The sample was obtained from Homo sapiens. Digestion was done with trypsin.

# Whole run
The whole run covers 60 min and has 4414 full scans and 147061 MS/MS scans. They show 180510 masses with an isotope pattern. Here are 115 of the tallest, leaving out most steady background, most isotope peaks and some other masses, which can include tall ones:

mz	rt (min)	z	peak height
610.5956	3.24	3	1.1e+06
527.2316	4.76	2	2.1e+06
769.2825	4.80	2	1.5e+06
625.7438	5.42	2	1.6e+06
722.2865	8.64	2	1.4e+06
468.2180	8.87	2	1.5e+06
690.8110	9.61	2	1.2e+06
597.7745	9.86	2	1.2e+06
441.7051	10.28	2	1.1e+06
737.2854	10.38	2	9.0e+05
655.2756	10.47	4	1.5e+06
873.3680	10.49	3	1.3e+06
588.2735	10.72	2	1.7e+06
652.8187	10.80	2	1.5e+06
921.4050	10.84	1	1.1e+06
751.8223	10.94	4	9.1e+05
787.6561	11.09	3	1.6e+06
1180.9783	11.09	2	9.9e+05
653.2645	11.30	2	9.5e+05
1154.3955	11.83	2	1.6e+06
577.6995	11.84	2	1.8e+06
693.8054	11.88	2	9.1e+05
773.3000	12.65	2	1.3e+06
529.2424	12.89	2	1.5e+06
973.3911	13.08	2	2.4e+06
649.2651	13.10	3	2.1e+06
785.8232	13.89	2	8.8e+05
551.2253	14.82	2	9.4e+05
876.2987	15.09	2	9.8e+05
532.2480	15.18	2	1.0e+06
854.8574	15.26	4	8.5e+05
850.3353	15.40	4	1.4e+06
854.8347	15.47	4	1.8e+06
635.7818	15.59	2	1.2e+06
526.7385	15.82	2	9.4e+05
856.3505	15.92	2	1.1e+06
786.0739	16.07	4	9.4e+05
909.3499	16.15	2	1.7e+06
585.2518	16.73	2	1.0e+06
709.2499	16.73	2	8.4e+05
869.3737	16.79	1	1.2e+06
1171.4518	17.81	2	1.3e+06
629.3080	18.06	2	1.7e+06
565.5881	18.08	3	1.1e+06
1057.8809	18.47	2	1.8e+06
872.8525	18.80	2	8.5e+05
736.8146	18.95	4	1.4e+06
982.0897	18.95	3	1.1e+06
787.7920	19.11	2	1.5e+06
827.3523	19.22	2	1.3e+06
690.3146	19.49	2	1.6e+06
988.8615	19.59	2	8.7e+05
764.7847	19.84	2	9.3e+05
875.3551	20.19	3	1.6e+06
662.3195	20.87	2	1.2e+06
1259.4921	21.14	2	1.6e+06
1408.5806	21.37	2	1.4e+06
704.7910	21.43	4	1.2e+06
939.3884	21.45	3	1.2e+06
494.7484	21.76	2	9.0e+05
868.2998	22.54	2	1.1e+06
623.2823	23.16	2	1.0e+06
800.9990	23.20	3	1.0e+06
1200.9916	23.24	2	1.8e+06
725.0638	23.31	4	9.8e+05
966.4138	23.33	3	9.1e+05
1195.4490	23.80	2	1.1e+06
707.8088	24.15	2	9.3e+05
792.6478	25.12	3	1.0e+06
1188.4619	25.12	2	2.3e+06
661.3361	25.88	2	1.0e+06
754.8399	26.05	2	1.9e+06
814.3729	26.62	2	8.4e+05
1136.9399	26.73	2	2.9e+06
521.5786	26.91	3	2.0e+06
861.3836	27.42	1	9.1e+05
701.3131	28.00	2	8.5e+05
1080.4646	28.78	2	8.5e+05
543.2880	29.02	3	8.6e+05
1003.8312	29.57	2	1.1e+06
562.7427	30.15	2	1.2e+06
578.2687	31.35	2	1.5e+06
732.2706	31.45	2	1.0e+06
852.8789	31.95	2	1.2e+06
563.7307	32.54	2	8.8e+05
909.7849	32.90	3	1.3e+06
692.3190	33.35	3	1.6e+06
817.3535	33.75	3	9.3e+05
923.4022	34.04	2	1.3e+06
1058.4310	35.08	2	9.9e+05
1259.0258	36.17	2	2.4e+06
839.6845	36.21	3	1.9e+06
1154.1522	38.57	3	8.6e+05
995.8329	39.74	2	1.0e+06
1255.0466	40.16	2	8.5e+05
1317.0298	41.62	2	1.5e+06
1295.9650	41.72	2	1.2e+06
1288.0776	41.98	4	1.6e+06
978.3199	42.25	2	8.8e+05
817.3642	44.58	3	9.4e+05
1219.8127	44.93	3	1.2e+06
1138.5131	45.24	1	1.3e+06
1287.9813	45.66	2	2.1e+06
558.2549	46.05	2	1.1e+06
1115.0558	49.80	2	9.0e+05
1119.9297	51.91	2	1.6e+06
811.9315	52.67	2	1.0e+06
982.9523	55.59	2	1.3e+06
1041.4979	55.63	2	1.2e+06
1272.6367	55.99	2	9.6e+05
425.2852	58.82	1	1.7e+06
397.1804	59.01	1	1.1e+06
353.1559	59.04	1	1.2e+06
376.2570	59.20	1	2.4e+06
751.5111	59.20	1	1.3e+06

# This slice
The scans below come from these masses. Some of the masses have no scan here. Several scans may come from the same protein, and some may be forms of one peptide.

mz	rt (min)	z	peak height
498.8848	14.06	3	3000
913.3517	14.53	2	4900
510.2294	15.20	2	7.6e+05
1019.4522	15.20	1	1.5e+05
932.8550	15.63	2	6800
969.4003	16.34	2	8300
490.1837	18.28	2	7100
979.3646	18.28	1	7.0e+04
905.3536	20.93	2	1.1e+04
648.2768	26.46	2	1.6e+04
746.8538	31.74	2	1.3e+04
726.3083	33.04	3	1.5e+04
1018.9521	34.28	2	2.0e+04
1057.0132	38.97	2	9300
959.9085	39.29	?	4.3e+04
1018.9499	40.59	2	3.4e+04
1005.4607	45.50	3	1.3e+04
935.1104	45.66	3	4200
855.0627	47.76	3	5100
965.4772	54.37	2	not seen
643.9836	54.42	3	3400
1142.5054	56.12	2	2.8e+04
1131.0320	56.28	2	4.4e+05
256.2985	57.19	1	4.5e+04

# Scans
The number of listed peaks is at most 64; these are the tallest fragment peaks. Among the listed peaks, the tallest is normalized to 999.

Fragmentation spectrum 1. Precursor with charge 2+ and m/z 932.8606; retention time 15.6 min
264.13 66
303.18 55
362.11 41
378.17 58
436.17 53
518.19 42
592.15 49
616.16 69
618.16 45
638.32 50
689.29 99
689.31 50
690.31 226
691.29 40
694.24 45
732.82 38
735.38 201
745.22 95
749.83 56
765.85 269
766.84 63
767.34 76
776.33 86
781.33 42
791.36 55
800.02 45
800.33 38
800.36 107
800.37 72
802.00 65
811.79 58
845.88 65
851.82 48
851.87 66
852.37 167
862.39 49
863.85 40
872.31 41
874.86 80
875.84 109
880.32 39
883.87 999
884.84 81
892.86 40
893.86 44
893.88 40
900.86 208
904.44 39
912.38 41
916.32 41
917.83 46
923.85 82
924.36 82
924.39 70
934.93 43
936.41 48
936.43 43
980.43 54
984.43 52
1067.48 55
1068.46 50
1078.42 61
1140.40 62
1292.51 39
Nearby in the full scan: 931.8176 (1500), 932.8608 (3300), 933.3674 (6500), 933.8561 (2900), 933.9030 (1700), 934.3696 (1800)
Best match: SM[Oxidation]S[Phospho]VDETDKSPC[Carbamidomethyl]EAGR
How sure: fair
Runners-up: S[Phospho]M[Oxidation]SVDETDKSPC[Carbamidomethyl]EAGR (speculative)
From: Cordon-bleu protein-like 1 (COBLL1, Q53SF7)
Assignments for the leading candidate: y3 303.18 | y6 689.31 | y7 776.33 | y8 904.44 | b5 616.16 | b6 745.22 | y14-H3PO4++ 766.84 | y15-H2O++ 880.32 | b5-H3PO4 518.19 | b10-H3PO4 1078.42 | p-H3PO4++ 883.87 | p-CH4SO++ 900.86 | p-H2O++ 923.85 | p-NH3++ 924.36 | y14-H3PO4++ 13C 767.34

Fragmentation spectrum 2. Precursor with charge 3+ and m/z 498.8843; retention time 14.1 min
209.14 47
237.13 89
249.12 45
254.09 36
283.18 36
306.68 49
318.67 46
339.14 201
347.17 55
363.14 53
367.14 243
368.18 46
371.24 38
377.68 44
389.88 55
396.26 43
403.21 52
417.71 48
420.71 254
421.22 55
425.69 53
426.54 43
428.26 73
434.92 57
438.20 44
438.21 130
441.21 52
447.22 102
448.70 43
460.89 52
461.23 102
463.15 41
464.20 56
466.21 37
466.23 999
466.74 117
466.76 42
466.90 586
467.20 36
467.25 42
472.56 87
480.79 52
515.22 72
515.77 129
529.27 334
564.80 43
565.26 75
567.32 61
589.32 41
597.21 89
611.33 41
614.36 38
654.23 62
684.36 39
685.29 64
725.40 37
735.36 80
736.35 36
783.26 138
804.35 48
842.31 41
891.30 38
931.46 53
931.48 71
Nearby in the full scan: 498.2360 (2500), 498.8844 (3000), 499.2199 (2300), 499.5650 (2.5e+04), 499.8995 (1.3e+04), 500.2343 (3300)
Best match: GGDHVPVS[Phospho]HEQPR
How sure: good
Runners-up: none close
From: Solute carrier family 38 member 10 (SLC38A10, Q9HBR0)
Assignments: y4 529.27 | y8++ 515.22 | b4 367.14 | b5 466.21 | y6-H3PO4 735.36 | y6-H3PO4++ 368.18 | y7-H3PO4++ 417.71 | y8-H3PO4 931.48 | y9-H3PO4++ 515.77 | p-H3PO4+++ 466.23

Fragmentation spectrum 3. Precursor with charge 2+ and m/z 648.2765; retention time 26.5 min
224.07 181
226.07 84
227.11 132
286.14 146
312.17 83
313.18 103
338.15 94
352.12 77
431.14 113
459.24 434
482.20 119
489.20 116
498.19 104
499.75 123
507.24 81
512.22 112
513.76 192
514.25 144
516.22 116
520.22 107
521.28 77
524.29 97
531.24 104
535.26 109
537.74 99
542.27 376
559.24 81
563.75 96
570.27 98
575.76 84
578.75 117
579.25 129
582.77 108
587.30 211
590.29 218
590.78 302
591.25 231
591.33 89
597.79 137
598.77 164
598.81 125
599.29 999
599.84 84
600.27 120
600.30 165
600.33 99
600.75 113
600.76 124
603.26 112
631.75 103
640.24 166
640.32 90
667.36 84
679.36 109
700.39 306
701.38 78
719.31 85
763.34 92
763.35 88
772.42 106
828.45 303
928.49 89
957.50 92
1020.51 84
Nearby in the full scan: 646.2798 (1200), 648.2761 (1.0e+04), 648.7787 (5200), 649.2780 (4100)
Best match: NGS[Phospho]EGALQFHR
How sure: firm
Runners-up: none close
From: Vasoactive intestinal polypeptide receptor 2 (VIPR2, P41587)
Assignments: y2 312.17 | y3 459.24 | y4 587.30 | y5 700.39 | y7 828.45 | y8 957.50 | y10++ 591.25 | y4-NH3 570.27 | y9-H3PO4++ 513.76 | y10-H3PO4++ 542.27 | b6-H3PO4 498.19 | b10-H3PO4++ 512.22 | p-H3PO4++ 599.29 | int. ALQ 313.18

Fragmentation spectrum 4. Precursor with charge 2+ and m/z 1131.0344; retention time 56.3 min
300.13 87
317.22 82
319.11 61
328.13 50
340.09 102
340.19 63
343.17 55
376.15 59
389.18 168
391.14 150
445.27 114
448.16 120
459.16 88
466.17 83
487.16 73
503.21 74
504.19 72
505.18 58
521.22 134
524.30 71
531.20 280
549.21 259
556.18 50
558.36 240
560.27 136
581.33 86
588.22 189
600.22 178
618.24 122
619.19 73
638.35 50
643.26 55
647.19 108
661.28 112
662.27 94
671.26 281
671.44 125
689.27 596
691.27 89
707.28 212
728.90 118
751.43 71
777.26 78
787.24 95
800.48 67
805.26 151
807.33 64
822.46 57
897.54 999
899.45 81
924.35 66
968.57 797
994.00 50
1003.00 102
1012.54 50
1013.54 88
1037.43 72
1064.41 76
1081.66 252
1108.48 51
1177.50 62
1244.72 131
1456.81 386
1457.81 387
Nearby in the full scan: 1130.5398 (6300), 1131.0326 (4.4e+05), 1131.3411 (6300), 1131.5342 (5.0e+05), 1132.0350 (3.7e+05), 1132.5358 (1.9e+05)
Best match: AST[Phospho]FC[Carbamidomethyl]GTPDYIAPEILQGLK
How sure: tentative
Runners-up: AS[Phospho]TFC[Carbamidomethyl]GTPDYIAPEILQGLK (tentative)
From: Protein kinase C delta type (PRKCD, Q05655)
Assignments for the leading candidate: y3 317.22 | y4 445.27 | y5 558.36 | y6 671.44 | y7 800.48 | y8 897.54 | y9 968.57 | y10 1081.66 | y11 1244.72 | y13 1456.81 | y13++ 728.90 | b3 340.09 | b4 487.16 | b5 647.19 | b7 805.26 | y18-H3PO4++ 1003.00 | b4-H3PO4 389.18 | b5-H3PO4 549.21 | b7-H3PO4 707.28 | b7-H2O 787.24 | a4 459.16 | a5 619.19 | a7 777.26 | int. C[Carbamidomethyl]GT 319.11 | int. PEI 340.19 | int. PDY 376.15 | int. FC[Carbamidomethyl]GT 466.17 | int. PDYIA 560.27 | int. PEILQ 581.33 | int. PEILQG 638.35 | y13 13C 1457.81

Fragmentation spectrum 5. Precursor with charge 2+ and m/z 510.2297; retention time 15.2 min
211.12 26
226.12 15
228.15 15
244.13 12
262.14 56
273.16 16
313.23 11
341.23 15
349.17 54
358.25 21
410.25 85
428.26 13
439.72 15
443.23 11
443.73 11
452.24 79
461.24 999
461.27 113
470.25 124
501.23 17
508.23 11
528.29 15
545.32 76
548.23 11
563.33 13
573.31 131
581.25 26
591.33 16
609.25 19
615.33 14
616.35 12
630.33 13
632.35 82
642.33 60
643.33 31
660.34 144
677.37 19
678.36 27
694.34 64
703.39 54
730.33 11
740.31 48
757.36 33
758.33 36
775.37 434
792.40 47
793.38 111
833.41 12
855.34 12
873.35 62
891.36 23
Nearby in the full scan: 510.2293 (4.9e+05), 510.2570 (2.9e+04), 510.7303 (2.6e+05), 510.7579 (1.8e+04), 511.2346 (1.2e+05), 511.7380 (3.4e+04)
Best match: ARLS[Phospho]YSDK
How sure: good
Runners-up: none close
From: Protein kinase C delta type (PRKCD, Q05655)
Assignments: y2 262.14 | y3 349.17 | b2 228.15 | b3 341.23 | b4 508.23 | b7 873.35 | y2-H2O 244.13 | y5-H3PO4 581.25 | y6-H3PO4 694.34 | b2-NH3 211.12 | b4-H3PO4 410.25 | b5-H3PO4 573.31 | b6-H3PO4 660.34 | b6-H2O 740.31 | b7-H3PO4 775.37 | b7-H2O 855.34 | a3 313.23 | p-H3PO4++ 461.24 | p-H2O++ 501.23

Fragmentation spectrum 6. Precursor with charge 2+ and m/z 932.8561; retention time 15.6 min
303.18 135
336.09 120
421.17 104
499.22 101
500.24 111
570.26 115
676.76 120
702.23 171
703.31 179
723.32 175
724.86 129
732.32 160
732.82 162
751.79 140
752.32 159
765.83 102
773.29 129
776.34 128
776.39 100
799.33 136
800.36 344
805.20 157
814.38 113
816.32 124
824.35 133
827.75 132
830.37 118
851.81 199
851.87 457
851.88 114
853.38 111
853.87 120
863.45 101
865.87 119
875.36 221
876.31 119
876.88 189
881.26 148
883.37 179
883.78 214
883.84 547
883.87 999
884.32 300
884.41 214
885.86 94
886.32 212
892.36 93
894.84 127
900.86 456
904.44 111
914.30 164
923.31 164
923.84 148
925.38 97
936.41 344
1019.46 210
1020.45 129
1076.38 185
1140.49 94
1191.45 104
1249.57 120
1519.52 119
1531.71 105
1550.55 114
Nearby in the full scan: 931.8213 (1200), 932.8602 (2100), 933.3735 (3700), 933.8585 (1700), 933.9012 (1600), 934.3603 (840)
Best match: S[Phospho]M[Oxidation]SVDETDKSPC[Carbamidomethyl]EAGR
How sure: fair
Runners-up: SM[Oxidation]S[Phospho]VDETDKSPC[Carbamidomethyl]EAGR (speculative); SM[Oxidation]SVDET[Phospho]DKSPC[Carbamidomethyl]EAGR (speculative)
From: Cordon-bleu protein-like 1 (COBLL1, Q53SF7)
Assignments for the leading candidate: y3 303.18 | y7 776.34 | y8 904.44 | y9 1019.46 | y11 1249.57 | y13++ 732.32 | y13-H2O++ 723.32 | p-H3PO4++ 883.87 | p-CH4SO++ 900.86 | y13++ 13C 732.82

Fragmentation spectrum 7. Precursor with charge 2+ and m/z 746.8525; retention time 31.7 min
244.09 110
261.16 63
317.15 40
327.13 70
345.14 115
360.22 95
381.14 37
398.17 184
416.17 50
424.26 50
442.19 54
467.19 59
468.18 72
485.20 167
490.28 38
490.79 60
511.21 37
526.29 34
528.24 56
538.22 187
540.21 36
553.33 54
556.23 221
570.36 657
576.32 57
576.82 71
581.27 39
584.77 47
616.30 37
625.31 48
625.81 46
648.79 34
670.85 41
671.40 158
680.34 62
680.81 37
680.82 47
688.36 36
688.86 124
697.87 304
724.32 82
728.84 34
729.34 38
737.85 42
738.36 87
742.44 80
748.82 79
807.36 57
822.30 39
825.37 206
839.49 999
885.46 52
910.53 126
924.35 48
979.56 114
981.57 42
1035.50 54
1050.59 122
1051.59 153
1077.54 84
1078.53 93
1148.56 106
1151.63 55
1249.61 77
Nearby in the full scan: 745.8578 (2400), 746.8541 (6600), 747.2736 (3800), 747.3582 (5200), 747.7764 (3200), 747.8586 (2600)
Best match: DQTAS[Phospho]APATPLVNK
How sure: firm
Runners-up: none close
From: Cordon-bleu protein-like 1 (COBLL1, Q53SF7)
Assignments: y2 261.16 | y3 360.22 | y5 570.36 | y6 671.40 | y7 742.44 | y8 839.49 | y9 910.53 | y10 1077.54 | y11 1148.56 | y12 1249.61 | y12++ 625.31 | b2 244.09 | b3 345.14 | b4 416.17 | b8 822.30 | y5-NH3 553.33 | y10-H3PO4 979.56 | y10-H3PO4++ 490.28 | y11-H3PO4 1050.59 | y12-H3PO4 1151.63 | y12-H3PO4++ 576.32 | y12-H2O++ 616.30 | y13-H2O++ 680.34 | y13-NH3++ 680.82 | b3-H2O 327.13 | b4-H2O 398.17 | b5-H3PO4 485.20 | b6-H3PO4 556.23 | b8-H3PO4 724.32 | b9-H3PO4 825.37 | b11-H3PO4 1035.50 | a3 317.15 | p-H3PO4++ 697.87 | p-H2O++ 737.85 | int. PLVN 424.26 | y11-H3PO4 13C 1051.59

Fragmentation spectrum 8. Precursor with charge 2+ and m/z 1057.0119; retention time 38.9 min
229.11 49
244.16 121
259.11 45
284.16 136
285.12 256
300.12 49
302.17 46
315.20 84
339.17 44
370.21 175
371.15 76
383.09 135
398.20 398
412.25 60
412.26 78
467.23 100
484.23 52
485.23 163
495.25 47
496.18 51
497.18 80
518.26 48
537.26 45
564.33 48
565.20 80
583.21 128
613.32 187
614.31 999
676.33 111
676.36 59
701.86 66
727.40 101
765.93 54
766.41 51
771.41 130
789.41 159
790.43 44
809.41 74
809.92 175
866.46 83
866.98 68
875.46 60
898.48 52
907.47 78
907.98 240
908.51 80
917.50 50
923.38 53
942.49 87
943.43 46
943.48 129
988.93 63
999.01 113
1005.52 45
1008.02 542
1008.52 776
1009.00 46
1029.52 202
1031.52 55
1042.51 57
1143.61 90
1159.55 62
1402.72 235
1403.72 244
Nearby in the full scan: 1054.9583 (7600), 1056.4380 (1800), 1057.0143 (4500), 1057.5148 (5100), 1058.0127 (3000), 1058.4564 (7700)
Best match: S[Phospho]NTISKPYISNTLPSDAPK
How sure: good
Runners-up: SNT[Phospho]ISKPYISNTLPSDAPK (speculative)
From: Cordon-bleu protein-like 1 (COBLL1, Q53SF7)
Assignments for the leading candidate: y2 244.16 | y3 315.20 | y6 614.31 | y7 727.40 | y9 942.49 | y10 1029.52 | y13 1402.72 | y13++ 701.86 | b3 383.09 | b4 496.18 | b5 583.21 | y17-NH3++ 907.98 | b3-H3PO4 285.12 | b4-H3PO4 398.20 | b5-H3PO4 485.23 | b5-H2O 565.20 | b6-H3PO4 613.32 | p-H3PO4++ 1008.02 | int. PSD 300.12 | int. PSDA 371.15 | int. PYISNT 676.33 | p-H3PO4++ 13C 1008.52 | y13 13C 1403.72

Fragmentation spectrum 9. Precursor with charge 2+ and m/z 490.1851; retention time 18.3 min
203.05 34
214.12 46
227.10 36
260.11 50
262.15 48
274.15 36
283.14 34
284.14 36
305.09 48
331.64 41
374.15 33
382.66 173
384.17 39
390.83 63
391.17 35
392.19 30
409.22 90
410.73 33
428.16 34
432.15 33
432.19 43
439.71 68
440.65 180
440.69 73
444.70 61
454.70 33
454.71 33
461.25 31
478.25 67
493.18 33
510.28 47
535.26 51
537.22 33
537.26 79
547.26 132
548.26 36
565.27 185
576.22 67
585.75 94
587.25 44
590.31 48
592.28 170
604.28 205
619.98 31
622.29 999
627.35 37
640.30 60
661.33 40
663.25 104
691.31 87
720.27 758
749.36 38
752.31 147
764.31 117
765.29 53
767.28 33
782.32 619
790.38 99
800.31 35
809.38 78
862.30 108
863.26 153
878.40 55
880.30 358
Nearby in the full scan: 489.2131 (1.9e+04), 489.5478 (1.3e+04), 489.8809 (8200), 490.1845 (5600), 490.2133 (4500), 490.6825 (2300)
Best match: VC[Carbamidomethyl]GSS[Phospho]FSR
How sure: good
Runners-up: none close
From: Vasoactive intestinal polypeptide receptor 2 (VIPR2, P41587)
Assignments: y2 262.15 | y3 409.22 | y4 576.22 | y5 663.25 | y6 720.27 | y7 880.30 | y7++ 440.65 | b2 260.11 | y3-NH3 392.19 | y5-H3PO4 565.27 | y5-H3PO4++ 283.14 | y6-H3PO4 622.29 | y7-H3PO4 782.32 | y7-H2O 862.30 | int. C[Carbamidomethyl]GS 305.09

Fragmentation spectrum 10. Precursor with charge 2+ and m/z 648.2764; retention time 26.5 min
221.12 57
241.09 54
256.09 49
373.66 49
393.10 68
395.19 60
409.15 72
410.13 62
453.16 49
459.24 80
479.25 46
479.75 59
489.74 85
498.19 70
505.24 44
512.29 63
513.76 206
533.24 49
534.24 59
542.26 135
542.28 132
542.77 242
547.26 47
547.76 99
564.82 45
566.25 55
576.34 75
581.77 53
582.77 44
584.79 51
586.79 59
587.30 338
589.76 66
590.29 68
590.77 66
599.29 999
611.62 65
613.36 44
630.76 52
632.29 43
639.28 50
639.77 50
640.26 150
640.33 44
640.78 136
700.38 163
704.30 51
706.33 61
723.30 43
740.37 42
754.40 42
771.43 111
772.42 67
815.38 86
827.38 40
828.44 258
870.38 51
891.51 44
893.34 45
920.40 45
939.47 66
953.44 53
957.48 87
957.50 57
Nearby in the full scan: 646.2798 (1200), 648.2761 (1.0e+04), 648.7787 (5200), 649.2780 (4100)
Same precursor as scan 3 and at about the same time. Shared peaks include that scan's y3, y4, y5, y7 and y8.
Best match: NGS[Phospho]EGALQFHR
How sure: firm
Runners-up: none close
From: Vasoactive intestinal polypeptide receptor 2 (VIPR2, P41587)
Assignments: y3 459.24 | y4 587.30 | y5 700.38 | y6 771.43 | y7 828.44 | y8 957.50 | y8++ 479.25 | y6-NH3 754.40 | y8-H2O 939.47 | y9-H3PO4++ 513.76 | y10-H3PO4++ 542.28 | b3-H3PO4 241.09 | b6-H3PO4 498.19 | p-H3PO4++ 599.29 | p-H2O++ 639.28 | p-NH3++ 639.77

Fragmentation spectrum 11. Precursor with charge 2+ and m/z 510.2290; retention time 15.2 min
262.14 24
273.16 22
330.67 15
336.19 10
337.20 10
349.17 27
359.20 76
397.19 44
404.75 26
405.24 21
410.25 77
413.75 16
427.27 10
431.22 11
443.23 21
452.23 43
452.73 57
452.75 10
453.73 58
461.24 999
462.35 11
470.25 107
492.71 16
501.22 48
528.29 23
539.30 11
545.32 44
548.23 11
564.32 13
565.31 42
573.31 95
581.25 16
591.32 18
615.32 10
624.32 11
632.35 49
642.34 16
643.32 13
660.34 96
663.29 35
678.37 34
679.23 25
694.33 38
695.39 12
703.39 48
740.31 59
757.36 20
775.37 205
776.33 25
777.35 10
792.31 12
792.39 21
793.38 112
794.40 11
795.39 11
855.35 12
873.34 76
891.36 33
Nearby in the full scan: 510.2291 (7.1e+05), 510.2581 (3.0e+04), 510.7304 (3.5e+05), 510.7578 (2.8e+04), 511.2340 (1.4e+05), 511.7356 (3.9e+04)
The same precursor as scan 5 and at about the same time. Shared peaks include scan 5's b7, y2 and y3.
Best match: ARLS[Phospho]YSDK
How sure: good
Runners-up: ARLSYS[Phospho]DK (speculative)
From: Protein kinase C delta type (PRKCD, Q05655)
Assignments for the leading candidate: y2 262.14 | y3 349.17 | y5 679.23 | y6 792.31 | b7 873.34 | y5-H3PO4 581.25 | y6-H3PO4 694.33 | b4-H3PO4 410.25 | b5-H3PO4 573.31 | b6-H3PO4 660.34 | b6-H2O 740.31 | b6-H3PO4++ 330.67 | b7-H3PO4 775.37 | p-H3PO4++ 461.24 | p-H2O++ 501.22

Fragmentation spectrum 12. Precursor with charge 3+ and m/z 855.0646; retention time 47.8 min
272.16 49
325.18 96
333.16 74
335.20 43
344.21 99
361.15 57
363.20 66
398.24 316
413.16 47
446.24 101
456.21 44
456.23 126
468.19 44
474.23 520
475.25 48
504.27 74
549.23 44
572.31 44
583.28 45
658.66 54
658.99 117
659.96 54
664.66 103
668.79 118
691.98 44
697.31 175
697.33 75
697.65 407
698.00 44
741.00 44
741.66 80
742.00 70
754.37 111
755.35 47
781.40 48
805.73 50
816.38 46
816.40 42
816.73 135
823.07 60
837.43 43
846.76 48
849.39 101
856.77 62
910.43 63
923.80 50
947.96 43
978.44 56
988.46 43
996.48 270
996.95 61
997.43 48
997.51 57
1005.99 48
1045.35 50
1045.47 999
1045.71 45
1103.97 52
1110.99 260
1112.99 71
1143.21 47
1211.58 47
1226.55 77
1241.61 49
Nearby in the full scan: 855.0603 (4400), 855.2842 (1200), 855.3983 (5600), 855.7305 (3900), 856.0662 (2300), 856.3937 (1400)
Best match: no reliable match

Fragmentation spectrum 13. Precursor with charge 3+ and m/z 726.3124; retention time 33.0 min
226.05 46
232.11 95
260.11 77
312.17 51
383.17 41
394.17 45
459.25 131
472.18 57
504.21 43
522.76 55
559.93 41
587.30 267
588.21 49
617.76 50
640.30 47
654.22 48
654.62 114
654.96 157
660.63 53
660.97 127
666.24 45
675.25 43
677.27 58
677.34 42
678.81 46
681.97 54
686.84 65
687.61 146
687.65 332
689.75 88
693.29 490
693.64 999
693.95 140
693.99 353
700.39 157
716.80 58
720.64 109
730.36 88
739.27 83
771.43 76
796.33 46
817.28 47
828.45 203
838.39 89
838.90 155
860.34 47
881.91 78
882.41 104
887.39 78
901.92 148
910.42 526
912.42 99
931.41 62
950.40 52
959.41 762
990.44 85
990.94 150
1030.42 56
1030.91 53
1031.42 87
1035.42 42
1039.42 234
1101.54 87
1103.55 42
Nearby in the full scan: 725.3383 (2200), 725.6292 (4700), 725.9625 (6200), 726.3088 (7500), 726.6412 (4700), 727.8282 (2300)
Relative to scan 3, the neutral mass is about 881.38 Da heavier. Recurring here: that scan's y2, y3, y4, y5 and y7.
Best match: VC[Carbamidomethyl]GS[Phospho]SFSRN[Deamidated]GSEGALQFHR
How sure: good
Runners-up: none close
From: Vasoactive intestinal polypeptide receptor 2 (VIPR2, P41587)
Assignments: y2 312.17 | y3 459.25 | y4 587.30 | y5 700.39 | y6 771.43 | y7 828.45 | y9++ 522.76 | y10 1101.54 | y12++ 686.84 | y13++ 730.36 | y17++ 959.41 | y18++ 1039.42 | y18+++ 693.29 | b2 260.11 | b12++ 675.25 | b14++ 739.27 | y15-H2O++ 838.39 | y15-NH3++ 838.90 | y16-H3PO4++ 881.91 | y17-H3PO4++ 910.42 | y17-H2O++ 950.40 | y18-H3PO4++ 990.44 | y18-H2O++ 1030.42 | y18-NH3++ 1030.91 | b8-H2O++ 472.18 | b10-H3PO4 1035.42 | b12-H2O++ 666.24 | a2 232.11 | p-NH3+++ 720.64 | y16-H3PO4++ 13C 882.41 | y18-H3PO4++ 13C 990.94 | y18-NH3++ 13C 1031.42

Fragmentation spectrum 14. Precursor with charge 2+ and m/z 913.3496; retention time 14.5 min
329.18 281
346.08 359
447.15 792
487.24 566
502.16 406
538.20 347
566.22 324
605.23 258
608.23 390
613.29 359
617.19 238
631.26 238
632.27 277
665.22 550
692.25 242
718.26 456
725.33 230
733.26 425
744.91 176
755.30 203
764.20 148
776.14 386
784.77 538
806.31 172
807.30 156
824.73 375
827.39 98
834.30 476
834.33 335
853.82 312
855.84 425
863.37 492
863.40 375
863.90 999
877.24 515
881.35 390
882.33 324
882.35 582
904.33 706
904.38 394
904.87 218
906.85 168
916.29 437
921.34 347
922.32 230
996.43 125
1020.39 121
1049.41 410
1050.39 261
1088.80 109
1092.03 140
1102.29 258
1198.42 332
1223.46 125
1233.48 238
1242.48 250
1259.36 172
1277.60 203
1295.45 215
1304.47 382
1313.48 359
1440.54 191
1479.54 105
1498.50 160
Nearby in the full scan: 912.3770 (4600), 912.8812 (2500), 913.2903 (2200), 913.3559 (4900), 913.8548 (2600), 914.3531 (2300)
Best match: TGVAGEDM[Oxidation]QDNSGTY[Phospho]GK
How sure: good
Runners-up: TGVAGEDM[Oxidation]QDNSGT[Phospho]YGK (speculative)
From: Protein kinase C delta type (PRKCD, Q05655)
Assignments for the leading candidate: y3 447.15 | y5 605.23 | y6 692.25 | y7 806.31 | y8 921.34 | y9 1049.41 | y14++ 784.77 | y15++ 834.30 | b4 329.18 | b10 1020.39 | y13-H2O 1479.54 | y16-H2O++ 853.82 | p-CH4SO++ 881.35 | p-H2O++ 904.33

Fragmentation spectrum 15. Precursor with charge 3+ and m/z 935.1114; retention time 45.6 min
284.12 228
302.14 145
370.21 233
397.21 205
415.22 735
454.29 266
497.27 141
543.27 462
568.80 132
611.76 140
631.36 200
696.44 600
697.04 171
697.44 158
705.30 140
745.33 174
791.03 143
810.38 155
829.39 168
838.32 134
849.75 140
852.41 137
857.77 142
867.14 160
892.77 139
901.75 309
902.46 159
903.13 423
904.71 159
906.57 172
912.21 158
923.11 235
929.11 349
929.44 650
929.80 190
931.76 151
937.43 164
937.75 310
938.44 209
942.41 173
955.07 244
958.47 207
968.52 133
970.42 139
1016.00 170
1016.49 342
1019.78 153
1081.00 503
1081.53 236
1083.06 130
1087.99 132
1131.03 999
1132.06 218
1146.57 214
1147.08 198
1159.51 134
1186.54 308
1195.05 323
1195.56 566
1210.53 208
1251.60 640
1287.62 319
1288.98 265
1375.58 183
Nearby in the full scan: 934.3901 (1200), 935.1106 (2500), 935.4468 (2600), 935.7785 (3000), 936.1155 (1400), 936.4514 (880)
Best match: ETAIQTEDSAISES[Phospho]PEEPLPNLKPK
How sure: fair
Runners-up: ETAIQTEDSAIS[Phospho]ESPEEPLPNLKPK (speculative)
From: Cordon-bleu protein-like 1 (COBLL1, Q53SF7)
Assignments for the leading candidate: y6 696.44 | y8 906.57 | y11++ 631.36 | y17++ 958.47 | y18++ 1016.00 | y20++ 1131.03 | y21++ 1195.05 | y22++ 1251.60 | b3 302.14 | b4 415.22 | b5 543.27 | y21-NH3++ 1186.54 | b3-H2O 284.12 | b4-H2O 397.21 | p-H3PO4+++ 902.46 | p-H2O+++ 929.11 | p-NH3+++ 929.44

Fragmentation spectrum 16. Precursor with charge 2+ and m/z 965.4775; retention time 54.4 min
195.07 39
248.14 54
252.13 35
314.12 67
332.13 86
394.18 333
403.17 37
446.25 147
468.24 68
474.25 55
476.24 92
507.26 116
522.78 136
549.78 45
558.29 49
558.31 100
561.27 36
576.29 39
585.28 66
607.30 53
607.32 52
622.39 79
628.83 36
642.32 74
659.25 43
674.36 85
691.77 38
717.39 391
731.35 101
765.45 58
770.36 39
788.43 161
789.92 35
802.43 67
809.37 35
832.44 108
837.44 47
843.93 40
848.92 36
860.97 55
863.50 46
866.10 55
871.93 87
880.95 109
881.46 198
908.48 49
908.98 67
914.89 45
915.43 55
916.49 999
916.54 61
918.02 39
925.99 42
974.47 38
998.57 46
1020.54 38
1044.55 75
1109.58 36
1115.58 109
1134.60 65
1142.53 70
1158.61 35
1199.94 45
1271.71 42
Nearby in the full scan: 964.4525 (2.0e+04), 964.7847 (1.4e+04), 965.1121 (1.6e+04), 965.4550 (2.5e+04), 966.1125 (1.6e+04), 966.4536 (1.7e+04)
Best match: VS[Phospho]PHASLQELAPIIC[Carbamidomethyl]SK
How sure: good
Runners-up: VSPHAS[Phospho]LQELAPIIC[Carbamidomethyl]SK (speculative)
From: Cordon-bleu protein-like 1 (COBLL1, Q53SF7)
Assignments for the leading candidate: y3 394.18 | y4 507.26 | y6 717.39 | y7 788.43 | y10 1158.61 | y11 1271.71 | y15++ 832.44 | b6 659.25 | b10 1142.53 | b15++ 848.92 | b5-H3PO4 474.25 | b6-H3PO4 561.27 | b7-H3PO4 674.36 | b8-H3PO4 802.43 | b10-H3PO4 1044.55 | b10-H3PO4++ 522.78 | b11-H3PO4 1115.58 | b11-H3PO4++ 558.29 | p-H3PO4++ 916.49

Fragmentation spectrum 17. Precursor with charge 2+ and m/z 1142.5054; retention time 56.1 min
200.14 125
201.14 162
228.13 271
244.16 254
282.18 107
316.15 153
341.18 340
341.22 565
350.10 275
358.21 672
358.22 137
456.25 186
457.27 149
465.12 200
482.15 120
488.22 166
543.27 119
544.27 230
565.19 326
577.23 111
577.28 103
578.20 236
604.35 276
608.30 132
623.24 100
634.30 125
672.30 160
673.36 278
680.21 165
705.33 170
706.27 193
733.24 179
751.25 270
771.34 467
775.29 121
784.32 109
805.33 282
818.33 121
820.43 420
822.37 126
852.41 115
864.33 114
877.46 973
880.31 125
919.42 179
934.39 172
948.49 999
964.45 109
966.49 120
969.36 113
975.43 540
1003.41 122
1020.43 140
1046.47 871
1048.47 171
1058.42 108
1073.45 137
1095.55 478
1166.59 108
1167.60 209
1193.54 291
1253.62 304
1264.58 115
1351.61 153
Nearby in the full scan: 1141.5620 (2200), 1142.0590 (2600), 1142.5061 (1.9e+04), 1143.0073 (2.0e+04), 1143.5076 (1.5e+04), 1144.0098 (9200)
Best match: NLIDSM[Oxidation]DQSAFAGFS[Phospho]FVNPK
How sure: firm
Runners-up: none close
From: Protein kinase C delta type (PRKCD, Q05655)
Assignments: y2 244.16 | y3 358.21 | y4 457.27 | y5 604.35 | y6 771.34 | y8 975.43 | y9 1046.47 | y10 1193.54 | y11 1264.58 | y12 1351.61 | b2 228.13 | b3 341.22 | b4 456.25 | b5 543.27 | b7 805.33 | b9 1020.43 | y3-NH3 341.18 | y6-H3PO4 673.36 | y7-H3PO4 820.43 | y8-H3PO4 877.46 | y9-H3PO4 948.49 | y10-H3PO4 1095.55 | y11-H3PO4 1166.59 | y12-H3PO4 1253.62 | y15-H3PO4++ 822.37 | b6-H2O 672.30 | b9-NH3 1003.41 | b10-H2O 1073.45 | a2 200.14 | int. IDS 316.15 | int. DSM[Oxidation] 350.10 | int. DSM[Oxidation]D 465.12

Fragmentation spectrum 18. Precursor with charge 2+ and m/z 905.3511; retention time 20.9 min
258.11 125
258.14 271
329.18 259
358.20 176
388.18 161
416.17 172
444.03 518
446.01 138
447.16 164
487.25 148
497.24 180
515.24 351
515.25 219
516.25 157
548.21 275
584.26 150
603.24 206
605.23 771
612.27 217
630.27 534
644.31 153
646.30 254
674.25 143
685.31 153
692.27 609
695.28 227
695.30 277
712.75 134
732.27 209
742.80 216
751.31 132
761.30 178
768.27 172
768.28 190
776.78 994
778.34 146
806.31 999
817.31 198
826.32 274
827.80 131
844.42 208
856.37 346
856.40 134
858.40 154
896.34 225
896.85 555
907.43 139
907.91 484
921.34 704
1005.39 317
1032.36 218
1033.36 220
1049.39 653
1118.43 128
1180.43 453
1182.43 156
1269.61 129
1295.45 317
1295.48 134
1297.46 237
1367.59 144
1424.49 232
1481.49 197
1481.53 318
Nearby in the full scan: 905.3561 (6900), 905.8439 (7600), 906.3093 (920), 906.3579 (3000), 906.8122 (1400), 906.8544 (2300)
Against scan 14, the neutral mass is about 16.00 Da lighter. Recurring here: that scan's b4, y3, y5, y6, y7, y8 and y9. Moved by the same mass, divided by the ion's charge: scan 14's y14++ to 776.78, y15++ to 826.32.
Best match: TGVAGEDMQDNSGTY[Phospho]GK
How sure: firm
Runners-up: none close
From: Protein kinase C delta type (PRKCD, Q05655)
Assignments: y3 447.16 | y4 548.21 | y5 605.23 | y6 692.27 | y7 806.31 | y8 921.34 | y9 1049.39 | y10 1180.43 | y11 1295.45 | y12 1424.49 | y12++ 712.75 | y13 1481.53 | y14++ 776.78 | y15++ 826.32 | b3 258.14 | b4 329.18 | b6 515.24 | b7 630.27 | b8 761.30 | b11 1118.43 | y6-H2O 674.25 | y9-NH3 1032.36 | y13-H2O++ 732.27 | y14-NH3++ 768.27 | y15-H2O++ 817.31 | b6-H2O 497.24 | b7-H2O 612.27 | a6 487.25 | p-H3PO4++ 856.37 | p-H2O++ 896.34 | p-NH3++ 896.85 | int. AGE 258.11 | y9-NH3 13C 1033.36

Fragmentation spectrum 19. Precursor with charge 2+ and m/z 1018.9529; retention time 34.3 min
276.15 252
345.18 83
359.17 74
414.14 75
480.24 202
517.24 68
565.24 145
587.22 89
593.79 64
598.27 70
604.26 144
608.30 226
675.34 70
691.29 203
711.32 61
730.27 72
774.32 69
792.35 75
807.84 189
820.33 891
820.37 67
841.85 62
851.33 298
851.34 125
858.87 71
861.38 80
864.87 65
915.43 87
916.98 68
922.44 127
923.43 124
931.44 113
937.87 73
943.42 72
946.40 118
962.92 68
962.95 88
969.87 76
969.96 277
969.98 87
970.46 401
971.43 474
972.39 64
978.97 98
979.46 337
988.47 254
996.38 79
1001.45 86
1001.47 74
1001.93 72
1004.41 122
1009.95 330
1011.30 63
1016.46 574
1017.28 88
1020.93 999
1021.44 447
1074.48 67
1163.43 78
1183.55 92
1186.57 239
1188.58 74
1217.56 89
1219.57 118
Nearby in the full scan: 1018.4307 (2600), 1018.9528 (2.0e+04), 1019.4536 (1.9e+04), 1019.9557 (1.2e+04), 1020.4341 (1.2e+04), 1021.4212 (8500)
Best match: RSDSASSEPVGIY[Phospho]QGFEK
How sure: firm
Runners-up: none close
From: Protein kinase C delta type (PRKCD, Q05655)
Assignments: y4 480.24 | y5 608.30 | y6 851.33 | y8 1021.44 | y10 1217.56 | b3 359.17 | b5 517.24 | b6 604.26 | b7 691.29 | b8 820.33 | b10 1016.46 | b12 1186.57 | b12++ 593.79 | b15++ 807.84 | y7-H2O 946.40 | y8-NH3 1004.41 | a8 792.35 | a10 988.47 | p-H3PO4++ 969.96 | p-H2O++ 1009.95 | p-H3PO4++ 13C 970.46

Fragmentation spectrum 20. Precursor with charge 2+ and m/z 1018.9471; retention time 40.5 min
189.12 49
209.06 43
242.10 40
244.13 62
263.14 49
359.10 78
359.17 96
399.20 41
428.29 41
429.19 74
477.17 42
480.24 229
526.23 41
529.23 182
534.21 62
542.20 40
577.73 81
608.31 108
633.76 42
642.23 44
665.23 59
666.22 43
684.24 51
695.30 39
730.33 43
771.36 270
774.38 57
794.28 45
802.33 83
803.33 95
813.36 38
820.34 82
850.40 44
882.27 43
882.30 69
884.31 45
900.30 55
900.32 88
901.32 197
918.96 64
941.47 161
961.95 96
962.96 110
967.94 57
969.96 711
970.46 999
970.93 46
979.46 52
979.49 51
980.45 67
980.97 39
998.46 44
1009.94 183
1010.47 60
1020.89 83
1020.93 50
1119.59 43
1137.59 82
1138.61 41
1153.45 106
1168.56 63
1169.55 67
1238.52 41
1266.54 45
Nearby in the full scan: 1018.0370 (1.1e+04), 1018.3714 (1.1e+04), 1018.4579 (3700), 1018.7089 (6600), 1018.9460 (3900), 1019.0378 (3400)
Same precursor as scan 19, but 6 min later. A modification may sit on another residue here, which would move the fragments between the two sites. Recurring here: scan 19's b3, y4 and y5.
Best match: RSDS[Phospho]ASSEPVGIYQGFEK
How sure: tentative
Runners-up: RSDSAS[Phospho]SEPVGIYQGFEK (speculative)
From: Protein kinase C delta type (PRKCD, Q05655)
Assignments for the leading candidate: y4 480.24 | y5 608.31 | y6 771.36 | y8 941.47 | y10 1137.59 | b3 359.17 | b6 684.24 | b8 900.32 | b11 1153.45 | b12 1266.54 | b12++ 633.76 | y10-H2O 1119.59 | b6-H2O 666.22 | b8-H3PO4 802.33 | b8-H2O 882.30 | b10-H3PO4 998.46 | b12-H3PO4 1168.56 | b14-H3PO4++ 730.33 | p-H3PO4++ 969.96 | p-H2O++ 1009.94 | p-H3PO4++ 13C 970.46

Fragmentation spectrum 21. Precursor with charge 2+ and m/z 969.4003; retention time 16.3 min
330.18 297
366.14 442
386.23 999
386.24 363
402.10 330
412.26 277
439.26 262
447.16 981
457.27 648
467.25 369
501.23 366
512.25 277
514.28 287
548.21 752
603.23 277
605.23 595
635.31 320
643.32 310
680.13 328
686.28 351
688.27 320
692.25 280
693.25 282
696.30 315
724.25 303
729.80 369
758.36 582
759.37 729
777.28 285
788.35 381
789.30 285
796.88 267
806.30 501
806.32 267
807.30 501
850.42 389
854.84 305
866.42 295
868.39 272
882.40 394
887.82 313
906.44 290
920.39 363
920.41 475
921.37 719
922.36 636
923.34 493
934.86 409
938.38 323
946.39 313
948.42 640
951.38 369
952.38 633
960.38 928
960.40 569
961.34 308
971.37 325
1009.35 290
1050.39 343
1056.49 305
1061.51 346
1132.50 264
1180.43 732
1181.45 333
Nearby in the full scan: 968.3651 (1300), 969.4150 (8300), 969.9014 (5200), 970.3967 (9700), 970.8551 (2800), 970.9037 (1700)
Compared with scan 18, the neutral mass is about 128.10 Da heavier. Shared peaks include scan 18's y3, y4, y5, y6, y7 and y10. Moved by the same mass: that scan's b3 to 386.24 (b4 here), b4 to 457.27 (b5 here), b7 to 758.36 (b8 here).
Best match: KTGVAGEDMQDNSGTY[Phospho]GK
How sure: good
Runners-up: none close
From: Protein kinase C delta type (PRKCD, Q05655)
Assignments: y3 447.16 | y4 548.21 | y5 605.23 | y6 692.25 | y7 806.30 | y10 1180.43 | y16++ 854.84 | b4 386.24 | b5 457.27 | b8 758.36 | b11 1132.50 | b5-H2O 439.26 | b17-NH3++ 887.82 | p-H3PO4++ 920.41 | p-H2O++ 960.40 | y7 13C 807.30

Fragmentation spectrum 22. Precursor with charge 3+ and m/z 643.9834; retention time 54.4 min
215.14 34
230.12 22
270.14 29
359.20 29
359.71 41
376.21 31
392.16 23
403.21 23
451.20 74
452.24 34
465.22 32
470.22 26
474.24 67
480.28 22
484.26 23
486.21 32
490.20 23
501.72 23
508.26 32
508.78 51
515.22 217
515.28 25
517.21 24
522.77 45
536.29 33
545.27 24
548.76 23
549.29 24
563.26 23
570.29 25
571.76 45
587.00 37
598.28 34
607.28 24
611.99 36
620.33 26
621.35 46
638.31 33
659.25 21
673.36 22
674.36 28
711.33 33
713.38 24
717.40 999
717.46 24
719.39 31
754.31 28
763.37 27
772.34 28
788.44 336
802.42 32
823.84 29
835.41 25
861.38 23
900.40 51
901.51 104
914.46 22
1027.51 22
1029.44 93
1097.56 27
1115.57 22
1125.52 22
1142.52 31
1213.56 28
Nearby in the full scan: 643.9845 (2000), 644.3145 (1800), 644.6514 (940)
The same neutral mass as scan 16, in a different charge state and at about the same time. Shared peaks include that scan's b6, b10, y6 and y7.
Best match: VS[Phospho]PHASLQELAPIIC[Carbamidomethyl]SK
How sure: firm
Runners-up: none close
From: Cordon-bleu protein-like 1 (COBLL1, Q53SF7)
Assignments: y6 717.40 | y6++ 359.20 | y7 788.44 | y8 901.51 | b6 659.25 | b7 772.34 | b8 900.40 | b9 1029.44 | b9++ 515.22 | b10 1142.52 | b10++ 571.76 | b11 1213.56 | b11++ 607.28 | b4-H3PO4 403.21 | b5-H3PO4 474.24 | b7-H3PO4 674.36 | b8-H3PO4 802.42 | b10-H3PO4++ 522.77 | b11-H3PO4 1115.57 | b11-H2O++ 598.28 | p-NH3+++ 638.31 | int. PIIC[Carbamidomethyl] 484.26

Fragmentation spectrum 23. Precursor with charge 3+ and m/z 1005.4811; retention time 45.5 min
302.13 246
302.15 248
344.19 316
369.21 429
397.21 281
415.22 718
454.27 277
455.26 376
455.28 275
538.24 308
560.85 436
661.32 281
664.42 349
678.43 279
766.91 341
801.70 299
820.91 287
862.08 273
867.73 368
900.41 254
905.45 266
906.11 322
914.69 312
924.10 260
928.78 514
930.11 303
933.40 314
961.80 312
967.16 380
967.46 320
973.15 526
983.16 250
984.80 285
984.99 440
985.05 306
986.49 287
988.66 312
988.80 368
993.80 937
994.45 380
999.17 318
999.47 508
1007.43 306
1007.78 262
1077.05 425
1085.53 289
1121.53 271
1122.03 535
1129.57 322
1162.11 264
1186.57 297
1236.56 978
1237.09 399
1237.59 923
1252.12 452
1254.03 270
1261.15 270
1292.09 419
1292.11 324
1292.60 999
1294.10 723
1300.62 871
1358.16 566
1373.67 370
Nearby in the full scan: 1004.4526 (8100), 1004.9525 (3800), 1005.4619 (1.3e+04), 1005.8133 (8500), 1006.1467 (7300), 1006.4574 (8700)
Best match: ETAIQTEDSAISES[Phospho]PEEPLPNLKPKPN
How sure: tentative
Runners-up: ETAIQTEDSAIS[Phospho]ESPEEPLPNLKPKPN (speculative)
From: Cordon-bleu protein-like 1 (COBLL1, Q53SF7), if the peptide is right
Assignments for the leading candidate: y4 455.26 | y8++ 454.27 | y17++ 984.99 | y20++ 1121.53 | y22++ 1236.56 | y23++ 1300.62 | y25+++ 928.78 | b3 302.13 | b4 415.22 | y23-NH3++ 1292.09 | b4-H2O 397.21 | p-H2O+++ 999.47 | y20++ 13C 1122.03 | y23-NH3++ 13C 1292.60

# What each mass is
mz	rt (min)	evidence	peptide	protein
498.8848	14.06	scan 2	GGDHVPVS[Phospho]HEQPR	SLC38A10
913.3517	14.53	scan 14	TGVAGEDM[Oxidation]QDNSGTY[Phospho]GK (site uncertain)	PRKCD
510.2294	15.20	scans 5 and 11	ARLS[Phospho]YSDK	PRKCD
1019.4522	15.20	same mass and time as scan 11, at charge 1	ARLS[Phospho]YSDK (site uncertain)	PRKCD
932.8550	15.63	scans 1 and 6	SM[Oxidation]S[Phospho]VDETDKSPC[Carbamidomethyl]EAGR (site uncertain)	COBLL1
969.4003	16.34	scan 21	KTGVAGEDMQDNSGTY[Phospho]GK	PRKCD
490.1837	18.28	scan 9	VC[Carbamidomethyl]GSS[Phospho]FSR	VIPR2
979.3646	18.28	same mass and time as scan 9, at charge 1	VC[Carbamidomethyl]GSS[Phospho]FSR	VIPR2
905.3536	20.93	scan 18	TGVAGEDMQDNSGTY[Phospho]GK	PRKCD
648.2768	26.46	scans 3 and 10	NGS[Phospho]EGALQFHR	VIPR2
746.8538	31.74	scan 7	DQTAS[Phospho]APATPLVNK	COBLL1
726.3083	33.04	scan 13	VC[Carbamidomethyl]GS[Phospho]SFSRN[Deamidated]GSEGALQFHR	VIPR2
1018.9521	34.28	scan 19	RSDSASSEPVGIY[Phospho]QGFEK	PRKCD
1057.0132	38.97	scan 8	S[Phospho]NTISKPYISNTLPSDAPK (site uncertain)	COBLL1
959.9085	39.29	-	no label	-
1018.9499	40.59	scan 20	RSDS[Phospho]ASSEPVGIYQGFEK (site uncertain)	PRKCD
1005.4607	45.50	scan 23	ETAIQTEDSAISES[Phospho]PEEPLPNLKPKPN (uncertain)	COBLL1, if the peptide is right
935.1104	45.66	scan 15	ETAIQTEDSAISES[Phospho]PEEPLPNLKPK (site uncertain)	COBLL1
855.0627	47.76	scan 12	no label	-
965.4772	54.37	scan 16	VS[Phospho]PHASLQELAPIIC[Carbamidomethyl]SK (site uncertain)	COBLL1
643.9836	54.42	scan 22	VS[Phospho]PHASLQELAPIIC[Carbamidomethyl]SK	COBLL1
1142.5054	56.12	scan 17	NLIDSM[Oxidation]DQSAFAGFS[Phospho]FVNPK	PRKCD
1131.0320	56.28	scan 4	AST[Phospho]FC[Carbamidomethyl]GTPDYIAPEILQGLK (site uncertain)	PRKCD
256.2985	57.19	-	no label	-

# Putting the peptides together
- Scans 1, 6, 7, 8, 15, 16 and 22: 5 peptides of Cordon-bleu protein-like 1 (COBLL1, Q53SF7). These scans cover residues 163-179, 252-265, 273-291, 324-339 and 775-799 of its 1128 residues. Scan 23 may belong here too.
- Scans 3, 9, 10 and 13: 3 peptides of Vasoactive intestinal polypeptide receptor 2 (VIPR2, P41587). These scans cover residues 405-423 of its 438 residues.
- Scans 4, 5, 11, 14, 17, 18, 19, 20 and 21: 6 peptides of Protein kinase C delta type (PRKCD, Q05655). These scans cover residues 301-336, 505-524 and 642-669 of its 676 residues.